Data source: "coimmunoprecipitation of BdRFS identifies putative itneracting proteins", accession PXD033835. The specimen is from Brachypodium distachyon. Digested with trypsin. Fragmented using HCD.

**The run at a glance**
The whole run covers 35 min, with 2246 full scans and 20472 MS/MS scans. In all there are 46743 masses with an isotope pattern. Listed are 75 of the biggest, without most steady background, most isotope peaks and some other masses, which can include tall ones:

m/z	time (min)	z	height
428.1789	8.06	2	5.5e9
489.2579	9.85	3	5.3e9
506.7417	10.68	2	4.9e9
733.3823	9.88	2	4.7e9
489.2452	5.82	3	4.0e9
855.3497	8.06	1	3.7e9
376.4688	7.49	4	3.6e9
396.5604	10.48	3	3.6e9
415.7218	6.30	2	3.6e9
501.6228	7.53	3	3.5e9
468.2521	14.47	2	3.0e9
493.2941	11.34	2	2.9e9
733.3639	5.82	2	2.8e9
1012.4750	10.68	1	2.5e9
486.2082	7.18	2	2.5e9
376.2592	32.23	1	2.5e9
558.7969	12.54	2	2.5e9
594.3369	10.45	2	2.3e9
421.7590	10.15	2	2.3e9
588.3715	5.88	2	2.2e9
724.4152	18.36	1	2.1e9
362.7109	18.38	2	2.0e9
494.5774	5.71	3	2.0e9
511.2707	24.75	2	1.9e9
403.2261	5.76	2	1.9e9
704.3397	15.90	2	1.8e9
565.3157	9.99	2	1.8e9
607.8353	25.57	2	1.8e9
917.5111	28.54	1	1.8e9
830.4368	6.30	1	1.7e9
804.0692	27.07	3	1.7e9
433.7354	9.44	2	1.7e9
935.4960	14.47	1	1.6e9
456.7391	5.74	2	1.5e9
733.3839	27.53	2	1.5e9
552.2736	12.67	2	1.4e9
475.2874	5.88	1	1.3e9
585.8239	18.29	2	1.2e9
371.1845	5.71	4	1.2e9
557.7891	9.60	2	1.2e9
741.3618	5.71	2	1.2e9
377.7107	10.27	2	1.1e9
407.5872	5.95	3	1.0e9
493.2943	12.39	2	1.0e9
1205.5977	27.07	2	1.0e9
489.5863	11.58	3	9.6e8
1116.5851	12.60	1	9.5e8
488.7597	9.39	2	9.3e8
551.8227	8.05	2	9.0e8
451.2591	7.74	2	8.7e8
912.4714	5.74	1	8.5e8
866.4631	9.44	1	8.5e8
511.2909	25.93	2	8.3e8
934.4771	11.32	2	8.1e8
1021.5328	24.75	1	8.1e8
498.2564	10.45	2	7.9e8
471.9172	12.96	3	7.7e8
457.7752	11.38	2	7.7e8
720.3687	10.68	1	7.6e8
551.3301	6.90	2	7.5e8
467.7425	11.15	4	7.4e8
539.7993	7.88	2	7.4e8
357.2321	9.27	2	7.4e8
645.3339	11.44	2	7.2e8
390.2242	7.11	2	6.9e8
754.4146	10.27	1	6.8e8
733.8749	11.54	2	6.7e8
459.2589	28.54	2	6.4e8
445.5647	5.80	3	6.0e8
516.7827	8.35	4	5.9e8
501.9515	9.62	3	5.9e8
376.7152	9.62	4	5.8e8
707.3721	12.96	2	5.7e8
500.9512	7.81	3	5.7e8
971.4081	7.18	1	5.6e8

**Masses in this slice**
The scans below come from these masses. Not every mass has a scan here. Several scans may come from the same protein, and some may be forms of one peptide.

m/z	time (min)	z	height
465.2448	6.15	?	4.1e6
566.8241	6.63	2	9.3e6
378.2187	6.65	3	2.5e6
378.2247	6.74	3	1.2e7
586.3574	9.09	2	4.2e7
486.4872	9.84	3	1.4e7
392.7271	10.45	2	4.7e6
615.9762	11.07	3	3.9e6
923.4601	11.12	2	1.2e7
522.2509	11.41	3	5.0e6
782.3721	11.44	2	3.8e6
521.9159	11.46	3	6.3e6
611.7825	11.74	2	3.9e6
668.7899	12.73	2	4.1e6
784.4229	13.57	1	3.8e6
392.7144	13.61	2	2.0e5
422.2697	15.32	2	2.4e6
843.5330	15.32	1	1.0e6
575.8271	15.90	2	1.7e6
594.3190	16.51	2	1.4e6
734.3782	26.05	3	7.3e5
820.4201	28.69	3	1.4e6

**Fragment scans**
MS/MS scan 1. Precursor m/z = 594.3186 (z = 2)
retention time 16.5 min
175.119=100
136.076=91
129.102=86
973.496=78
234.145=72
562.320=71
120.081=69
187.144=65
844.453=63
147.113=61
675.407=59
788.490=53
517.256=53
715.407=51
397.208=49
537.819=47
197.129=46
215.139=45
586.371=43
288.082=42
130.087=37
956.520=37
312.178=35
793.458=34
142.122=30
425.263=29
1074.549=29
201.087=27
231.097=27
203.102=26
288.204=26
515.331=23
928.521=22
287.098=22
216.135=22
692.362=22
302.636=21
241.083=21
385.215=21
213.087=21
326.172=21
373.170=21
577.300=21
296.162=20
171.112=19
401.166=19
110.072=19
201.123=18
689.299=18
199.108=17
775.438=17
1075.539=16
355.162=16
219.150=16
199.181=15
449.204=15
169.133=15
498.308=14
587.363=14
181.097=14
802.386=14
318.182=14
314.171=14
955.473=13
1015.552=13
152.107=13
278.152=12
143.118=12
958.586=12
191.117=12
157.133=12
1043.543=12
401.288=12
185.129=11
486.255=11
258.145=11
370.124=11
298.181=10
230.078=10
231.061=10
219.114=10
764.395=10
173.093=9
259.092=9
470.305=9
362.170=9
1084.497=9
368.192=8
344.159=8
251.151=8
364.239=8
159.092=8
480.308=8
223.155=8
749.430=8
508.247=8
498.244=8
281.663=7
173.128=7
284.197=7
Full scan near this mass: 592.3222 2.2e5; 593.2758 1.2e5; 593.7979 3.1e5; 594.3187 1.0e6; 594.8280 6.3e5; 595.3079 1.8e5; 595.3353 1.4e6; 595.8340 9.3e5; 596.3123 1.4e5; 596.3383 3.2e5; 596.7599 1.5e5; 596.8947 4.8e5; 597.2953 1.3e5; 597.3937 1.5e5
Identified fragments: y1 175.119 | y2 288.204 | y3 401.288 | y4 515.331 | y5 586.371 | y6 715.407 | y7 844.453 | y8 973.496 | y9 1074.549 | b2 215.139 | y4-NH3 498.308 | b2-H2O 197.129 | b3-H2O 326.172 | a2 187.144
Call: LTEEEANLLR (99%)
Protein: Acyl-coenzyme A oxidase (LOC100824216, I1H236)

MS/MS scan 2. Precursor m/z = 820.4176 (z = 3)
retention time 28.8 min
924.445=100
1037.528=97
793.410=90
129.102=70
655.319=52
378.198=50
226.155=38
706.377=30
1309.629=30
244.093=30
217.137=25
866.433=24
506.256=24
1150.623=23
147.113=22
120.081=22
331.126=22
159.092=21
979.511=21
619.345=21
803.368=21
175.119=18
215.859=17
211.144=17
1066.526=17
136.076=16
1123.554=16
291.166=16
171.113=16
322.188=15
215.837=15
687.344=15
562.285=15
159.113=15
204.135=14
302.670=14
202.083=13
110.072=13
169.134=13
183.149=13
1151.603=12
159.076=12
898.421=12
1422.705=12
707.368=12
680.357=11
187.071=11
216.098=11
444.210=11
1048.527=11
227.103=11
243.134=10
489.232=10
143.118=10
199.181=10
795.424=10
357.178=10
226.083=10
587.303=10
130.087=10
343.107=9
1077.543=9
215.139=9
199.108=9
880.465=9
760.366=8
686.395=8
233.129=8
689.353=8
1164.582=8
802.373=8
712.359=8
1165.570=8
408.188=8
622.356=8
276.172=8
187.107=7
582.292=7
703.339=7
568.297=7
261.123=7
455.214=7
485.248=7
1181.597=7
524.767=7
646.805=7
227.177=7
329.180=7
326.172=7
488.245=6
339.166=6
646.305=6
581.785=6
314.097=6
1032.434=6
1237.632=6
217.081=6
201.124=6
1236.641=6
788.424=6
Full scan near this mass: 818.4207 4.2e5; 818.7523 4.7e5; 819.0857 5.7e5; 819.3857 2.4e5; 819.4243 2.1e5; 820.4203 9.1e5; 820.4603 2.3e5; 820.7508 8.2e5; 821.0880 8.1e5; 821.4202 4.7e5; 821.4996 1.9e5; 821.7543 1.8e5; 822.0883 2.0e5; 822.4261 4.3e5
Identified fragments: y1 147.113 | y2 204.135 | y3 291.166 | y4 378.198 | y5 506.256 | y6 619.345 | y7 706.377 | y8 793.410 | y9 924.445 | y10 1037.528 | y11 1150.623 | b2 187.071 | b6 622.356 | b8 866.433 | b9 979.511 | b10 1066.526 | b12 1309.629 | b12++ 655.319 | b13 1422.705 | y1-H2O 129.102 | y1-NH3 130.087 | y2-NH3 187.107 | y5-H2O 488.245 | y5-NH3 489.232 | y7-NH3 689.353 | b10-H2O 1048.527 | b10-H2O++ 524.767 | b11-H2O++ 581.785 | b11-NH3++ 582.292 | b12-H2O++ 646.305 | b12-NH3++ 646.805 | b13-NH3++ 703.339 | a2 159.076 | int(PL-CO) 183.149 | int(II-CO) 199.181 | int(LS) 201.124 | int(SN) 202.083 | int(PL) 211.144 | int(EL-CO) 215.139 | int(QS) 216.098 | int(NE-H2O) 226.083 | int(PK) 226.155 | int(II) 227.177 | int(EL) 243.134 | int(NE) 244.093 | int(PLD) 326.172 | int(SLQ) 329.180 | int(SNE) 331.126 | int(NEI-H2O) 339.166 | int(NEI) 357.178 | int(ELSN) 444.210 | int(PLDE) 455.214 | int(PLDEL) 568.297
Call: DAPKPLDELSNEIIMSSLQSSGK (99%)
Protein: fructose-bisphosphatase (LOC100833448, I1GVV8)

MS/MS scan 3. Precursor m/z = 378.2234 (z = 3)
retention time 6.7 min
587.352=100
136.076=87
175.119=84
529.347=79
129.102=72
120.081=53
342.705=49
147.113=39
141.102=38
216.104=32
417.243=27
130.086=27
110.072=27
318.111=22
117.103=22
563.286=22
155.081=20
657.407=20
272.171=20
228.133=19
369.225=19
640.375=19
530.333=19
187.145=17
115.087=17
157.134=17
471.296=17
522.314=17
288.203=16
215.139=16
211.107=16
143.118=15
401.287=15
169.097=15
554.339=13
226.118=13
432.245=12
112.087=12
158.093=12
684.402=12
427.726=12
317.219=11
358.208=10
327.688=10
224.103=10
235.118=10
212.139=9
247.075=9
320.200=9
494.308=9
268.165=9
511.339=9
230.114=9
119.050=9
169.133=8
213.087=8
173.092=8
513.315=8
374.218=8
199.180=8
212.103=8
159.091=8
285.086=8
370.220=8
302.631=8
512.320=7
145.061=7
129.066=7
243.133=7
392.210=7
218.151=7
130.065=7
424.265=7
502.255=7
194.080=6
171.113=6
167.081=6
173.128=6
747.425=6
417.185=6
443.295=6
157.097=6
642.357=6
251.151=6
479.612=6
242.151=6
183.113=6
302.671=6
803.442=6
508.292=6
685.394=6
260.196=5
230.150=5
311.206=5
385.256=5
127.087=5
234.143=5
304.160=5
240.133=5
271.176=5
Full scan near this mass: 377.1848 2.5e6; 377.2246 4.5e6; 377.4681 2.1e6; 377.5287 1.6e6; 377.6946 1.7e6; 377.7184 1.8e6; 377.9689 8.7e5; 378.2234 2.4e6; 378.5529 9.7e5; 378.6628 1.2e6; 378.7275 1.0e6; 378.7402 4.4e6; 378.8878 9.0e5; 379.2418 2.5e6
Identified fragments: y1 147.113 | y3 317.219 | y4 432.245 | y5 563.286 | b2 230.150 | b3 358.208 | b4 471.296 | y1-H2O 129.102 | y1-NH3 130.086 | b2-H2O 212.139 | a4 443.295
Call: KTQIVMDAVK (90%)
Protein: Uncharacterized protein (LOC100842383, I1GMY3)

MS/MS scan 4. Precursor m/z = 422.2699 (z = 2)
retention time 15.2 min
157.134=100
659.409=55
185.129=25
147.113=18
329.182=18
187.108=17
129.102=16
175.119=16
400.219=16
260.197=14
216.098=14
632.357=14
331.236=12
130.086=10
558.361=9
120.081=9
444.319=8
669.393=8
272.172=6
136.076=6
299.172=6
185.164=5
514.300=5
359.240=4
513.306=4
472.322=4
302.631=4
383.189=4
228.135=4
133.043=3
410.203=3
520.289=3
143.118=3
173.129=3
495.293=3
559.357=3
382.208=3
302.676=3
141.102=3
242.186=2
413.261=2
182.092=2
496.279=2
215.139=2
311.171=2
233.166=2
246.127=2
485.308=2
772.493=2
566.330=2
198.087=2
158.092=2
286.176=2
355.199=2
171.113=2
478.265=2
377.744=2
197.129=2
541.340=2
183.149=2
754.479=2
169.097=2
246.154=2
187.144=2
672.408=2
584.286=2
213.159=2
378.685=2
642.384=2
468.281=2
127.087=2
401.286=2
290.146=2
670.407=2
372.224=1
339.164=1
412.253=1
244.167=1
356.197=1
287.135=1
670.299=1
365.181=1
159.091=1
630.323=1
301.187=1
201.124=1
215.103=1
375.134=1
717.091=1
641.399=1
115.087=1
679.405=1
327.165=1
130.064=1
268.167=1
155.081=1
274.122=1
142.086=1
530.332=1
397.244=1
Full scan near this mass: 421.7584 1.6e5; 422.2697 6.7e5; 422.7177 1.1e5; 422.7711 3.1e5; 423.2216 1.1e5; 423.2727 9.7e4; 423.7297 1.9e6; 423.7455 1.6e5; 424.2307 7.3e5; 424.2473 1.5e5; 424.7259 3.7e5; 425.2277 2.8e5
Identified fragments: y1 147.113 | y2 260.197 | y3 331.236 | y4 444.319 | y5 558.361 | y6 659.409 | y7 772.493 | b2 185.129 | b3 286.176 | b4 400.219 | b5 513.306 | y1-H2O 129.102 | y1-NH3 130.086 | y2-H2O 242.186 | y5-NH3 541.340 | y6-H2O 641.399 | y6-NH3 642.384 | y7-H2O 754.479 | y7-H2O++ 377.744 | b3-H2O 268.167 | b4-H2O 382.208 | b4-NH3 383.189 | b5-H2O 495.293 | b5-NH3 496.279 | b6-H2O 566.330 | a2 157.134 | a4 372.224 | a5 485.308 | p-H2O++ 413.261 | int(LT-CO) 187.144 | int(LT-H2O) 197.129 | int(TN-H2O) 198.087 | int(LT) 215.139 | int(TN) 216.098 | int(NL) 228.135 | int(NLA) 299.172 | int(LTN-H2O) 311.171 | int(LTN) 329.182 | int(NLAL) 412.253
Call: ALTNLALK (99%)
Protein: Ribosomal protein L7/L12 C-terminal domain-containing protein (LOC100846704, I1HQ35)

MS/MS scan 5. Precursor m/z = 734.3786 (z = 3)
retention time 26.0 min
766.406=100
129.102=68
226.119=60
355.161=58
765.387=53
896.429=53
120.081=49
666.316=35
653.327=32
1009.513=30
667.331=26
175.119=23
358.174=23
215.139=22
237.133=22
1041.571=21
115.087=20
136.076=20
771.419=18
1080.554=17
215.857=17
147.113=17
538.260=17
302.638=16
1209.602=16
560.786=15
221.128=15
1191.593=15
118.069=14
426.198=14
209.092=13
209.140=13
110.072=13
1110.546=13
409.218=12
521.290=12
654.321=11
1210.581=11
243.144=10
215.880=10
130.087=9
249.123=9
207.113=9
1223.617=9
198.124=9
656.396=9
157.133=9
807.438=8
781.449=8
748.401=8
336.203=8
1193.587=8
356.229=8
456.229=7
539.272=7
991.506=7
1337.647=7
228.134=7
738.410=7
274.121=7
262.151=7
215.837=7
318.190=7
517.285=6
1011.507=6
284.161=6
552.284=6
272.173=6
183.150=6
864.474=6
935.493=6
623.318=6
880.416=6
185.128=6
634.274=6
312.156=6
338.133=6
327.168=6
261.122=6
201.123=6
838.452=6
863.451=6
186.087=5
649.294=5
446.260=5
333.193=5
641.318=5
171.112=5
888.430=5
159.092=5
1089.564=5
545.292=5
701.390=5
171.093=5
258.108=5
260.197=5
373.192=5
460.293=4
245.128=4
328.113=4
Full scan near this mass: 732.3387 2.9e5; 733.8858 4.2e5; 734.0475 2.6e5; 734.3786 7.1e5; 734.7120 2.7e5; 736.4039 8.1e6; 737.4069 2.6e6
Identified fragments: y1 175.119 | y2 262.151 | y3 409.218 | y4 538.260 | y5 666.316 | y6 765.387 | y7 896.429 | y8 1009.513 | y9 1080.554 | y10 1209.602 | y11 1337.647 | b2 237.133 | b3 336.203 | b6 653.327 | b6++ 327.168 | b7 766.406 | b8 863.451 | b9 991.506 | b10++ 560.786 | b11 1191.593 | y2-NH3 245.128 | y4-NH3++ 261.122 | y5-NH3 649.294 | b3-H2O 318.190 | b7-H2O 748.401 | a2 209.140 | a7 738.410 | int(AL-CO) 157.133 | int(AL) 185.128 | int(PQ-CO) 198.124 | int(VT) 201.123 | int(PQ) 226.119 | int(VQ) 228.134 | int(QE) 258.108 | int(PQE) 355.161 | int(PQEA) 426.198 | imm(H) 110.072 | imm(F) 120.081
Call: HVVTTDLPQEALMVQEFSR picked at isotope +1 (99%)
Protein: Uncharacterized protein (LOC100842383, I1GMY3)

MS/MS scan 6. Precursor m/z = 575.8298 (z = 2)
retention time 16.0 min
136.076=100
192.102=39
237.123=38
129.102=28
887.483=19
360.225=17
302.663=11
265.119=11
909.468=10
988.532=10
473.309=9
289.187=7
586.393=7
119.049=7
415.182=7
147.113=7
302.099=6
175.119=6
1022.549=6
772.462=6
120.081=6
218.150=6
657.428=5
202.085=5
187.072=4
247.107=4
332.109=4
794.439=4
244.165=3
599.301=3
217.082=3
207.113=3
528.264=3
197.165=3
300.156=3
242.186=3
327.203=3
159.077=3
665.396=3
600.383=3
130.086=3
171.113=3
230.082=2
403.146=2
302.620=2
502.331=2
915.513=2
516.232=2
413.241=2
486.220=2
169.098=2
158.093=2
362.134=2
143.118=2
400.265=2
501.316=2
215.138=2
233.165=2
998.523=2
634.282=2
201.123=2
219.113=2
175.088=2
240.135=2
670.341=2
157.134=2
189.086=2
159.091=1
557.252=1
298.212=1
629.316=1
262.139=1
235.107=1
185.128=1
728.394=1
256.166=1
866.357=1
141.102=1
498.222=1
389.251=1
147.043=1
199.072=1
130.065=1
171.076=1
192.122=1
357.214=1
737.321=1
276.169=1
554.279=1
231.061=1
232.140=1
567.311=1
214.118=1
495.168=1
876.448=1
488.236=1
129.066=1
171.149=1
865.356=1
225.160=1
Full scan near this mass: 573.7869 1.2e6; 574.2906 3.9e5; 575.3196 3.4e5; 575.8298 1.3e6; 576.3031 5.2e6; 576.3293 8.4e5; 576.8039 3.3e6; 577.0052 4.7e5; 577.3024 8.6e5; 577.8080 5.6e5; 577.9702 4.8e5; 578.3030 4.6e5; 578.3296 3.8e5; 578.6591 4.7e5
Identified fragments: y1 175.119 | y2 276.169 | y3 389.251 | y4 502.331 | y5 665.396 | y6 794.439 | y7 909.468 | y8 1022.549 | b2 242.186 | b3 357.214 | y1-NH3 158.093 | b2-NH3 225.160 | p-NH3++ 567.311 | imm(Y) 136.076
Call: KLDEYLLTR (99%)
Protein: Translation elongation factor EF1B beta/delta subunit guanine nucleotide exchange domain-containing protein (LOC100836375, I1H4P8)
Apparently also in the isolation window: YTDDALIAAAK (2+, m/z 576.30): y1 147.113 | y2 218.150 | b2 265.119 | y3 289.187 | y4 360.225 | y5 473.309 | b4 495.168 | y6 586.393 | y7 657.428 | y9 887.483 | y10 988.532

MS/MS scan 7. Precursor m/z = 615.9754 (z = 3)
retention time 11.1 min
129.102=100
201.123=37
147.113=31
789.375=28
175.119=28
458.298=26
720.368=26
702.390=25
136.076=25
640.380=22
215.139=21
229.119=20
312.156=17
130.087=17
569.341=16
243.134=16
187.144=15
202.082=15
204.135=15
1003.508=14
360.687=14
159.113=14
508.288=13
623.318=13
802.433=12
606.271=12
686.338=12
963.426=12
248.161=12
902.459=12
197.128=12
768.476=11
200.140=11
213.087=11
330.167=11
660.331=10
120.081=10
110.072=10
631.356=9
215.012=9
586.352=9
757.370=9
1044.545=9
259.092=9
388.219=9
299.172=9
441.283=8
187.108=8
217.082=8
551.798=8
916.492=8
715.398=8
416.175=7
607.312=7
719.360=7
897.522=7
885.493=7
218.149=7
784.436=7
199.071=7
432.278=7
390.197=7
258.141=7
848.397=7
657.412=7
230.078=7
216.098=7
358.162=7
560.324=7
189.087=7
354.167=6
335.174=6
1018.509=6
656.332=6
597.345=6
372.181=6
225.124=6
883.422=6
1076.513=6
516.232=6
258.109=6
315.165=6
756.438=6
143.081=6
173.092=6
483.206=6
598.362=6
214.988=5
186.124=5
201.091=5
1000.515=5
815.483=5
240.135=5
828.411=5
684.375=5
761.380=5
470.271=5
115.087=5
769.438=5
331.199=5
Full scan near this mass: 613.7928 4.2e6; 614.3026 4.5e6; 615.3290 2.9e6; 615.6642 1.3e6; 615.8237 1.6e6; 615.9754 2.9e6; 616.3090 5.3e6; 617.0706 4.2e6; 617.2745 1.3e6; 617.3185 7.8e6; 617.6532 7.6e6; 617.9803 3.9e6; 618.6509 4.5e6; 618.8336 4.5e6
Identified fragments: y1 147.113 | y2 248.161 | y4 458.298 | y5 586.352 | y6 715.398 | y7 802.433 | y9 1018.509 | b2 258.141 | b4 516.232 | b6 686.338 | b7 757.370 | b8 828.411 | y1-H2O 129.102 | y1-NH3 130.087 | y12-H2O++ 607.312 | b2-H2O 240.135
Call: (ac)-SKEEVAAADTSEQPITK (99%)
Protein: Uncharacterized protein (LOC100836595, I1ISB9)

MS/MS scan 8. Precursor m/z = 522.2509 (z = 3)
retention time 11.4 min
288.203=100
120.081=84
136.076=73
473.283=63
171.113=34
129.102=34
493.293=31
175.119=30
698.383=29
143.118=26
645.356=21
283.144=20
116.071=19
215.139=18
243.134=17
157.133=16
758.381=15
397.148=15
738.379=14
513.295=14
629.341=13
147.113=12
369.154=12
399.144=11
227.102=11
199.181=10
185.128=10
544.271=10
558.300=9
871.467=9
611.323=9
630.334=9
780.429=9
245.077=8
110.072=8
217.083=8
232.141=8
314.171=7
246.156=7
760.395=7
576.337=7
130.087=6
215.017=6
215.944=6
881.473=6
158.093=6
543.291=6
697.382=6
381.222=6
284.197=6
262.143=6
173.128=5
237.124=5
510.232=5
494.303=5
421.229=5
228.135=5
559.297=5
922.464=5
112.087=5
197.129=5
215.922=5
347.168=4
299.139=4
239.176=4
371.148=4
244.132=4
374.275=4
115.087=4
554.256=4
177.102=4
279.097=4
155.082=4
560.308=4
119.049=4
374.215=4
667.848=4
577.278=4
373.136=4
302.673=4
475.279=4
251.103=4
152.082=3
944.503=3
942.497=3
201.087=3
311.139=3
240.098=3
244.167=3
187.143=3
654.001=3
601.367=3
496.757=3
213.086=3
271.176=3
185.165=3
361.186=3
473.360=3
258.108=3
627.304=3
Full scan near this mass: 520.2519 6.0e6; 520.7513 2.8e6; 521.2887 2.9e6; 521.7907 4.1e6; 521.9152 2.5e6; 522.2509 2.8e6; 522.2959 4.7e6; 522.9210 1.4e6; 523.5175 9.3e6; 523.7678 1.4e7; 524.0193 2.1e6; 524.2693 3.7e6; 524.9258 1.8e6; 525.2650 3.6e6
Identified fragments: y1 147.113 | y3 374.275 | y5 576.337 | y7 780.429 | y8 881.473 | y11++ 627.304 | b2 311.139 | y1-H2O 129.102 | y1-NH3 130.087 | y9-NH3++ 496.757 | a2 283.144 | int(DEQ) 373.136 | imm(F) 120.081 | imm(Y) 136.076
Call: FYDEQTGFSDKVK picked at isotope +1 (75%); or another sequence or form (25%)
Protein: chitinase (LOC100841716, I1HTL6), if the peptide is right

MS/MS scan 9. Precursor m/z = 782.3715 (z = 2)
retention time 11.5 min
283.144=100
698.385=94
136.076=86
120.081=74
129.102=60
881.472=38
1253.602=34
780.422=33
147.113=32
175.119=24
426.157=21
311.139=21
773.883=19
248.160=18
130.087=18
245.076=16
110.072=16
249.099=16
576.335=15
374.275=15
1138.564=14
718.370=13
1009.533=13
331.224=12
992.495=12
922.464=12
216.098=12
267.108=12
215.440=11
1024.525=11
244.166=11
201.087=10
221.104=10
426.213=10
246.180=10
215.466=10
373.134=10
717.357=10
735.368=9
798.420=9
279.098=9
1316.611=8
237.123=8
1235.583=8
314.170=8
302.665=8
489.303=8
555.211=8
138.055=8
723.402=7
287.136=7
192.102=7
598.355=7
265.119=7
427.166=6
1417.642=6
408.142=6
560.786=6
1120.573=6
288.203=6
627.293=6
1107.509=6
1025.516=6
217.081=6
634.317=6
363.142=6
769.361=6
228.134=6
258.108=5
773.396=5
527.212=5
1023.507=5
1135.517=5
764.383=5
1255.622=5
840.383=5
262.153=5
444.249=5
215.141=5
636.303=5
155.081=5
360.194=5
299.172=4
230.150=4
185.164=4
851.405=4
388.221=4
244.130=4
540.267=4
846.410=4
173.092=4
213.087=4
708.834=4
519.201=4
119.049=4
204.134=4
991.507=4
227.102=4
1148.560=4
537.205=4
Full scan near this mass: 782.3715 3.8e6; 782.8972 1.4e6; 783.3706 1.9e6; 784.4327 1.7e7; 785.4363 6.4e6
Identified fragments: y1 147.113 | y2 246.180 | y3 374.275 | y4 489.303 | y5 576.335 | y6 723.402 | y7 780.422 | y8 881.472 | y9 1009.533 | y10 1138.564 | y11 1253.602 | y12++ 708.834 | b2 311.139 | b4 555.211 | b12 1417.642 | y1-H2O 129.102 | y1-NH3 130.087 | y9-H2O 991.507 | y9-NH3 992.495 | y10-H2O 1120.573 | y10-H2O++ 560.786 | y11-H2O 1235.583 | a2 283.144 | a4 527.212 | int(DE-CO) 217.081 | int(DK) 244.130 | int(DE) 245.076 | int(EQ) 258.108 | int(YD) 279.098 | int(QTG) 287.136 | int(DEQ) 373.134 | int(YDE) 408.142 | imm(F) 120.081 | imm(Y) 136.076
Call: FYDEQTGFSDKVK (99%)
Protein: chitinase (LOC100841716, I1HTL6)

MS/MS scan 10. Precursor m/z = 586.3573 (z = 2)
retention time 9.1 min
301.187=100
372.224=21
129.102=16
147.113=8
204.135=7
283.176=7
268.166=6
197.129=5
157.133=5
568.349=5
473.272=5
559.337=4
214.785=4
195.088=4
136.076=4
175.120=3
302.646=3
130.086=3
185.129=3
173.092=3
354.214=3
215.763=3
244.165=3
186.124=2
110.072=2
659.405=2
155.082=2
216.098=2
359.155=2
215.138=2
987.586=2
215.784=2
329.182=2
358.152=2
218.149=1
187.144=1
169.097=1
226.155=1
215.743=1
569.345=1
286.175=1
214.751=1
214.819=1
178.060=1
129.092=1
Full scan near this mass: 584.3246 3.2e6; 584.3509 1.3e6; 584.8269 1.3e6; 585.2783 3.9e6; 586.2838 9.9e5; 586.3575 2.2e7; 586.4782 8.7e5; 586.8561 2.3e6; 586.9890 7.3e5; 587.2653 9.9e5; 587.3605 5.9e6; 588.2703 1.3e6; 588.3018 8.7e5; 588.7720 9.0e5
Against scan 4, the neutral mass is about 328.17 Da heavier. Recurring here: scan 4's b2, b3 and y1. Shifted by that mass: that scan's y3 to 659.405 (y6 here), y6 to 987.586 (y9 here).
Identified fragments: y1 147.113 | y2 218.149 | y6 659.405 | y9 987.586 | b2 185.129 | b3 286.175 | y1-H2O 129.102 | y1-NH3 130.086 | y3-H2O 329.182 | b3-H2O 268.166 | a2 157.133
Call: ALTNLALKEAK (90%)
Protein: Ribosomal protein L7/L12 C-terminal domain-containing protein (LOC100846704, I1HQ35)

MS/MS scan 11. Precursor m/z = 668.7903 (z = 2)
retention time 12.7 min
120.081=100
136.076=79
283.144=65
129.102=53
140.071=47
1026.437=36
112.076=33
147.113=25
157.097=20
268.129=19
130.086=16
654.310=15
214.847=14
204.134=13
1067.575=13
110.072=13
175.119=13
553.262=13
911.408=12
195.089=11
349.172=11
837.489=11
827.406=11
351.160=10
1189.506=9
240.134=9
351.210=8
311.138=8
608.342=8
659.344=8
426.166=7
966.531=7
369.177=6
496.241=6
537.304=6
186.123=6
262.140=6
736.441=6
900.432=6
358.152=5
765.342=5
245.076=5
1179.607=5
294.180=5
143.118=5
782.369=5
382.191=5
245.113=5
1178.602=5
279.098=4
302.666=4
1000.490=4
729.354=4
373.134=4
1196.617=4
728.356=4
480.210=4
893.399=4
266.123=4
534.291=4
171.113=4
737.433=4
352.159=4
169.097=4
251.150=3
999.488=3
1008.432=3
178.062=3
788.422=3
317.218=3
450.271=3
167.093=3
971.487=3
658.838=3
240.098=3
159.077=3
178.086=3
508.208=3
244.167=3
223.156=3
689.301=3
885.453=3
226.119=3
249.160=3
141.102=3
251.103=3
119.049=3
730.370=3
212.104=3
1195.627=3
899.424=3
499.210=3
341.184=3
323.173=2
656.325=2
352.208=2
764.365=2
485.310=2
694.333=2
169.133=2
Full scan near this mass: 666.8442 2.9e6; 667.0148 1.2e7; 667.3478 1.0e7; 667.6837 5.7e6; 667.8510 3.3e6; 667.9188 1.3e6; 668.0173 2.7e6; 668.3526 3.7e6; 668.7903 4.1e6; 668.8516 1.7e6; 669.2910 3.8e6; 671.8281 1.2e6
Against scan 9, this peptide measures about 227.16 Da lighter. The peaks in common include scan 9's b2 and y1. Moved by the same mass: scan 9's y4 to 262.140 (y2 here), y5 to 349.172 (y3 here), y6 to 496.241 (y4 here), y7 to 553.262 (y5 here), y8 to 654.310 (y6 here).
Identified fragments: y1 147.113 | y2 262.140 | y3 349.172 | y4 496.241 | y5 553.262 | y6 654.310 | y7 782.369 | y8 911.408 | y9 1026.437 | y10 1189.506 | b2 311.138 | b3 426.166 | y1-H2O 129.102 | y1-NH3 130.086 | y2-NH3 245.113 | y5-H2O++ 268.129 | y7-H2O 764.365 | y7-NH3 765.342 | y8-H2O 893.399 | y9-H2O 1008.432 | a2 283.144 | int(TG) 159.077 | int(DE) 245.076 | int(YD-CO) 251.103 | int(YD) 279.098 | int(DEQ) 373.134 | imm(F) 120.081 | imm(Y) 136.076
Call: FYDEQTGFSDK (99%)
Protein: chitinase (LOC100841716, I1HTL6)

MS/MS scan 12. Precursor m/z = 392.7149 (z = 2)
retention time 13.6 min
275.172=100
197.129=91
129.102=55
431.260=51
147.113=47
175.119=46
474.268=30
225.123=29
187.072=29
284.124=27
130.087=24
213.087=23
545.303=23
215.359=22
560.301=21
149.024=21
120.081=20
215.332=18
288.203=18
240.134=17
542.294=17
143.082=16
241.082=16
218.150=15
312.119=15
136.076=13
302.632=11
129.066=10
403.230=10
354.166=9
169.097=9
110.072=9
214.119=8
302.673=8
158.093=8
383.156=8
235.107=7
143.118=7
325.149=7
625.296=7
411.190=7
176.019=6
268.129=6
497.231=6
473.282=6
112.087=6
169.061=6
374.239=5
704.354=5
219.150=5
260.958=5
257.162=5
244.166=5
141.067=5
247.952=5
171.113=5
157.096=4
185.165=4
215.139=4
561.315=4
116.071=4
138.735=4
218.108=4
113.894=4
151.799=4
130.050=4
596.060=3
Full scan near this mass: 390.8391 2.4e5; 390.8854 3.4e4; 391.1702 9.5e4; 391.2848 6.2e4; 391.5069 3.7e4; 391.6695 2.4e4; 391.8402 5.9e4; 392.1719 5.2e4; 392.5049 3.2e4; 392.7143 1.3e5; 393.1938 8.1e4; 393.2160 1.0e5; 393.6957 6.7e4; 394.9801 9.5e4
Identified fragments: y1 147.113 | y2 218.150 | y3 275.172 | y4 374.239 | y5 431.260 | y6 560.301 | b2 225.123 | b3 354.166 | b4 411.190 | y1-H2O 129.102 | y1-NH3 130.087 | y3-H2O 257.162 | y6-H2O 542.294 | a2 197.129 | int(GVG) 214.119
Call: (pyro)-QLEGVGAK (99%)
Protein: Ribosomal protein L7/L12 C-terminal domain-containing protein (LOC100846704, I1HQ35)

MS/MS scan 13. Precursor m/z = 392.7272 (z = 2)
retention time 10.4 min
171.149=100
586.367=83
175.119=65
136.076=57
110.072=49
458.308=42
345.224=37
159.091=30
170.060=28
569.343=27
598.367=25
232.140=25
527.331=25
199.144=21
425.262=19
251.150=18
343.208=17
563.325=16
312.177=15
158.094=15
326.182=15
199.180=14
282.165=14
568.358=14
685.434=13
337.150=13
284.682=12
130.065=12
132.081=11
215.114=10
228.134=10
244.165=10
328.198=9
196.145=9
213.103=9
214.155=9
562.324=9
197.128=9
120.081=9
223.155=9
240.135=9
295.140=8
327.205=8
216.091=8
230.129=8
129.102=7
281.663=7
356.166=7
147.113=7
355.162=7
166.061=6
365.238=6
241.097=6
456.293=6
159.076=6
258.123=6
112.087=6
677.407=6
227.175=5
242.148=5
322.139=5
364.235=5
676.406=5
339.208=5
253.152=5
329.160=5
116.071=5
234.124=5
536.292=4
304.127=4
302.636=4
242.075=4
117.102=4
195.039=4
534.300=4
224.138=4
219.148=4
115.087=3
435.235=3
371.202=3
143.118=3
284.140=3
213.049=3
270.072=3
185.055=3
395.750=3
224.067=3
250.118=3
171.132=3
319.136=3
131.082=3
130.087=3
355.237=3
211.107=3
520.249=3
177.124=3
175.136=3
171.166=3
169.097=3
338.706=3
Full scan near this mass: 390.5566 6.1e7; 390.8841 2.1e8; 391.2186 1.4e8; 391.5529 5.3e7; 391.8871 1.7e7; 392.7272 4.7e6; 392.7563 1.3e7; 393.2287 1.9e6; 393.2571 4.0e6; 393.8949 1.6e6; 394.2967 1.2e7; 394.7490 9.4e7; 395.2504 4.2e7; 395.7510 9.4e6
Identified fragments: y1 175.119 | y3 343.208 | y4 456.293 | y5 527.331 | y6 598.367 | b2 258.123 | b3 329.160 | y1-NH3 158.094 | y3-NH3 326.182 | a2 230.129 | imm(R-NH3) 112.087 | imm(W) 159.091
Call: WAAIPAR (98%)
Protein: chitinase (LOC100841716, I1HTL6)

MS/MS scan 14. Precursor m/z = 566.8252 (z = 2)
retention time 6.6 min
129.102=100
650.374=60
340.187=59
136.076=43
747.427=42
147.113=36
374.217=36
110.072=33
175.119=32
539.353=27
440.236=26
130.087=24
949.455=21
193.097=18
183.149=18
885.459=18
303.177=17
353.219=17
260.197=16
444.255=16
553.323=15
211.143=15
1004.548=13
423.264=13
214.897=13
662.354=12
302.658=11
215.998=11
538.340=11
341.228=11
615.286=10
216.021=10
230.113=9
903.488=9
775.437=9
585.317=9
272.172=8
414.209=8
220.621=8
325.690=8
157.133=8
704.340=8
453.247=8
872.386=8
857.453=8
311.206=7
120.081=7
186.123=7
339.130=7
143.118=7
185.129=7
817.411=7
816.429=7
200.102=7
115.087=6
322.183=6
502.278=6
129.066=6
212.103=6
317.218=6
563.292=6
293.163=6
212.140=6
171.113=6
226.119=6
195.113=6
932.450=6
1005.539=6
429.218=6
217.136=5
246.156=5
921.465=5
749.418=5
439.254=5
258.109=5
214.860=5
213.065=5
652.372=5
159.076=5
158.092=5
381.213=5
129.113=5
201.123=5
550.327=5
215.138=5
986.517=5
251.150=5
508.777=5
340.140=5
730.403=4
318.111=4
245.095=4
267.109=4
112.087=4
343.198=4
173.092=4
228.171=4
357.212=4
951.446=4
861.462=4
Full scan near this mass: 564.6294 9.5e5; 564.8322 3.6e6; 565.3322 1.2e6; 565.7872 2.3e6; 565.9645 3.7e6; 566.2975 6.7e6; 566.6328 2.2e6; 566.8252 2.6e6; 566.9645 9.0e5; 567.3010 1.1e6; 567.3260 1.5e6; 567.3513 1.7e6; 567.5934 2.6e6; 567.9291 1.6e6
Identified fragments: y1 147.113 | y3 317.218 | y6 662.354 | y7 775.437 | y8 903.488 | y9 1004.548 | b7 816.429 | y1-H2O 129.102 | y1-NH3 130.087 | y2-H2O 228.171 | b2-H2O 212.140
Call: KTQIVMDAVK (90%)
Protein: Uncharacterized protein (LOC100842383, I1GMY3)

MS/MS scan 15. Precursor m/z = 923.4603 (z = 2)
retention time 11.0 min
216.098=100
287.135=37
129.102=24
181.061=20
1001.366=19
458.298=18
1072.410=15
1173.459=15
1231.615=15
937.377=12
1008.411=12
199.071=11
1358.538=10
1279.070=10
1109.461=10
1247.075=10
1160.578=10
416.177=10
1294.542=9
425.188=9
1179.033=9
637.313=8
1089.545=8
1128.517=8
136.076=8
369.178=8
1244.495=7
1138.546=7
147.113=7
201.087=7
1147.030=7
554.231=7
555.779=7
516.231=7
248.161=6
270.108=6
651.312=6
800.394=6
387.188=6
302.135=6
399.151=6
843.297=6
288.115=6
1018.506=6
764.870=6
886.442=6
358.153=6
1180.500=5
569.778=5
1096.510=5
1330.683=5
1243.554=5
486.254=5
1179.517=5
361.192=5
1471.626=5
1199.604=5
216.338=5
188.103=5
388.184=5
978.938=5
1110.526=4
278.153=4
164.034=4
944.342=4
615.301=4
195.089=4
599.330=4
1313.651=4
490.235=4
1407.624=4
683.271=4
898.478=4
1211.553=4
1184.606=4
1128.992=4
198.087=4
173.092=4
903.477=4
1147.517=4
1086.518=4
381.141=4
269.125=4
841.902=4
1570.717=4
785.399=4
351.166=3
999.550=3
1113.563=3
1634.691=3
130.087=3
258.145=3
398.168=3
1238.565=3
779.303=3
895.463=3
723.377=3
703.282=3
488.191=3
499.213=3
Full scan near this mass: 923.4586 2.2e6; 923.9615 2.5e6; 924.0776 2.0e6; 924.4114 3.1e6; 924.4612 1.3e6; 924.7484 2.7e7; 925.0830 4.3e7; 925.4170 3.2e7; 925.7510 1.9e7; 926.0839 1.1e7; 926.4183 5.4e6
The same neutral mass as scan 7, in a different charge state and at about the same time. Recurring here: scan 7's b2, b4, y1, y2, y4 and y9.
Identified fragments: y1 147.113 | y2 248.161 | y4 458.298 | y8 903.477 | y9 1018.506 | y10 1089.545 | y11 1160.578 | y12 1231.615 | y13 1330.683 | b2 258.145 | b3 387.188 | b4 516.231 | b5 615.301 | y1-H2O 129.102 | y1-NH3 130.087 | y7-NH3 785.399 | y13-NH3 1313.651 | b3-H2O 369.178
Call: (ac)-SKEEVAAADTSEQPITK (95%); or SK(ac)EEVAAADTSEQPITK (5%)
The site of the modification is ambiguous.
Protein: Uncharacterized protein (LOC100836595, I1ISB9)

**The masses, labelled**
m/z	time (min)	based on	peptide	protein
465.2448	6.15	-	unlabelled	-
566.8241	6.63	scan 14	KTQIVMDAVK	Uncharacterized protein (I1GMY3)
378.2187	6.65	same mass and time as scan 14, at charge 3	KTQIVMDAVK	Uncharacterized protein (I1GMY3)
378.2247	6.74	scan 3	KTQIVMDAVK	Uncharacterized protein (I1GMY3)
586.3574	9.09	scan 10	ALTNLALKEAK	Ribosomal protein L7/L12 C-terminal domain-containing protein (I1HQ35)
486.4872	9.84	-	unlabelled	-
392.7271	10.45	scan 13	WAAIPAR	chitinase (I1HTL6)
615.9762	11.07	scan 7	(ac)-SKEEVAAADTSEQPITK	Uncharacterized protein (I1ISB9)
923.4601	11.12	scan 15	(ac)-SKEEVAAADTSEQPITK (site uncertain)	Uncharacterized protein (I1ISB9)
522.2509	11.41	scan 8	FYDEQTGFSDKVK picked at isotope +1 (uncertain)	chitinase (I1HTL6), if the peptide is right
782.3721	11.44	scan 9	FYDEQTGFSDKVK	chitinase (I1HTL6)
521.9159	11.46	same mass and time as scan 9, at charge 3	FYDEQTGFSDKVK	chitinase (I1HTL6)
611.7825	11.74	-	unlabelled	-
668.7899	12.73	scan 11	FYDEQTGFSDK	chitinase (I1HTL6)
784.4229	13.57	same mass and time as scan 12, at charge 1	(pyro)-QLEGVGAK	Ribosomal protein L7/L12 C-terminal domain-containing protein (I1HQ35)
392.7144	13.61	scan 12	(pyro)-QLEGVGAK	Ribosomal protein L7/L12 C-terminal domain-containing protein (I1HQ35)
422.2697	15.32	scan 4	ALTNLALK	Ribosomal protein L7/L12 C-terminal domain-containing protein (I1HQ35)
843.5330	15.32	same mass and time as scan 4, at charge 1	ALTNLALK	Ribosomal protein L7/L12 C-terminal domain-containing protein (I1HQ35)
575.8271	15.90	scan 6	KLDEYLLTR	Translation elongation factor EF1B beta/delta subunit guanine nucleotide exchange domain-containing protein (I1H4P8)
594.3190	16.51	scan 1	LTEEEANLLR	Acyl-coenzyme A oxidase (I1H236)
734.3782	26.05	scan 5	HVVTTDLPQEALMVQEFSR picked at isotope +1	Uncharacterized protein (I1GMY3)
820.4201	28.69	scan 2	DAPKPLDELSNEIIMSSLQSSGK	fructose-bisphosphatase (I1GVV8)

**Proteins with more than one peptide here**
- Scans 3, 5 and 14: 2 peptides of Uncharacterized protein (LOC100842383, I1GMY3). These scans cover residues 303-321 and 343-352 of its 366 residues.
- Scans 4, 10 and 12: 3 peptides of Ribosomal protein L7/L12 C-terminal domain-containing protein (LOC100846704, I1HQ35). These scans cover residues 130-140 and 165-172 of its 176 residues.
- Scans 9, 11 and 13: 3 peptides of chitinase (LOC100841716, I1HTL6). These scans cover residues 229-235 and 281-293 of its 296 residues. Scan 8 may belong here too.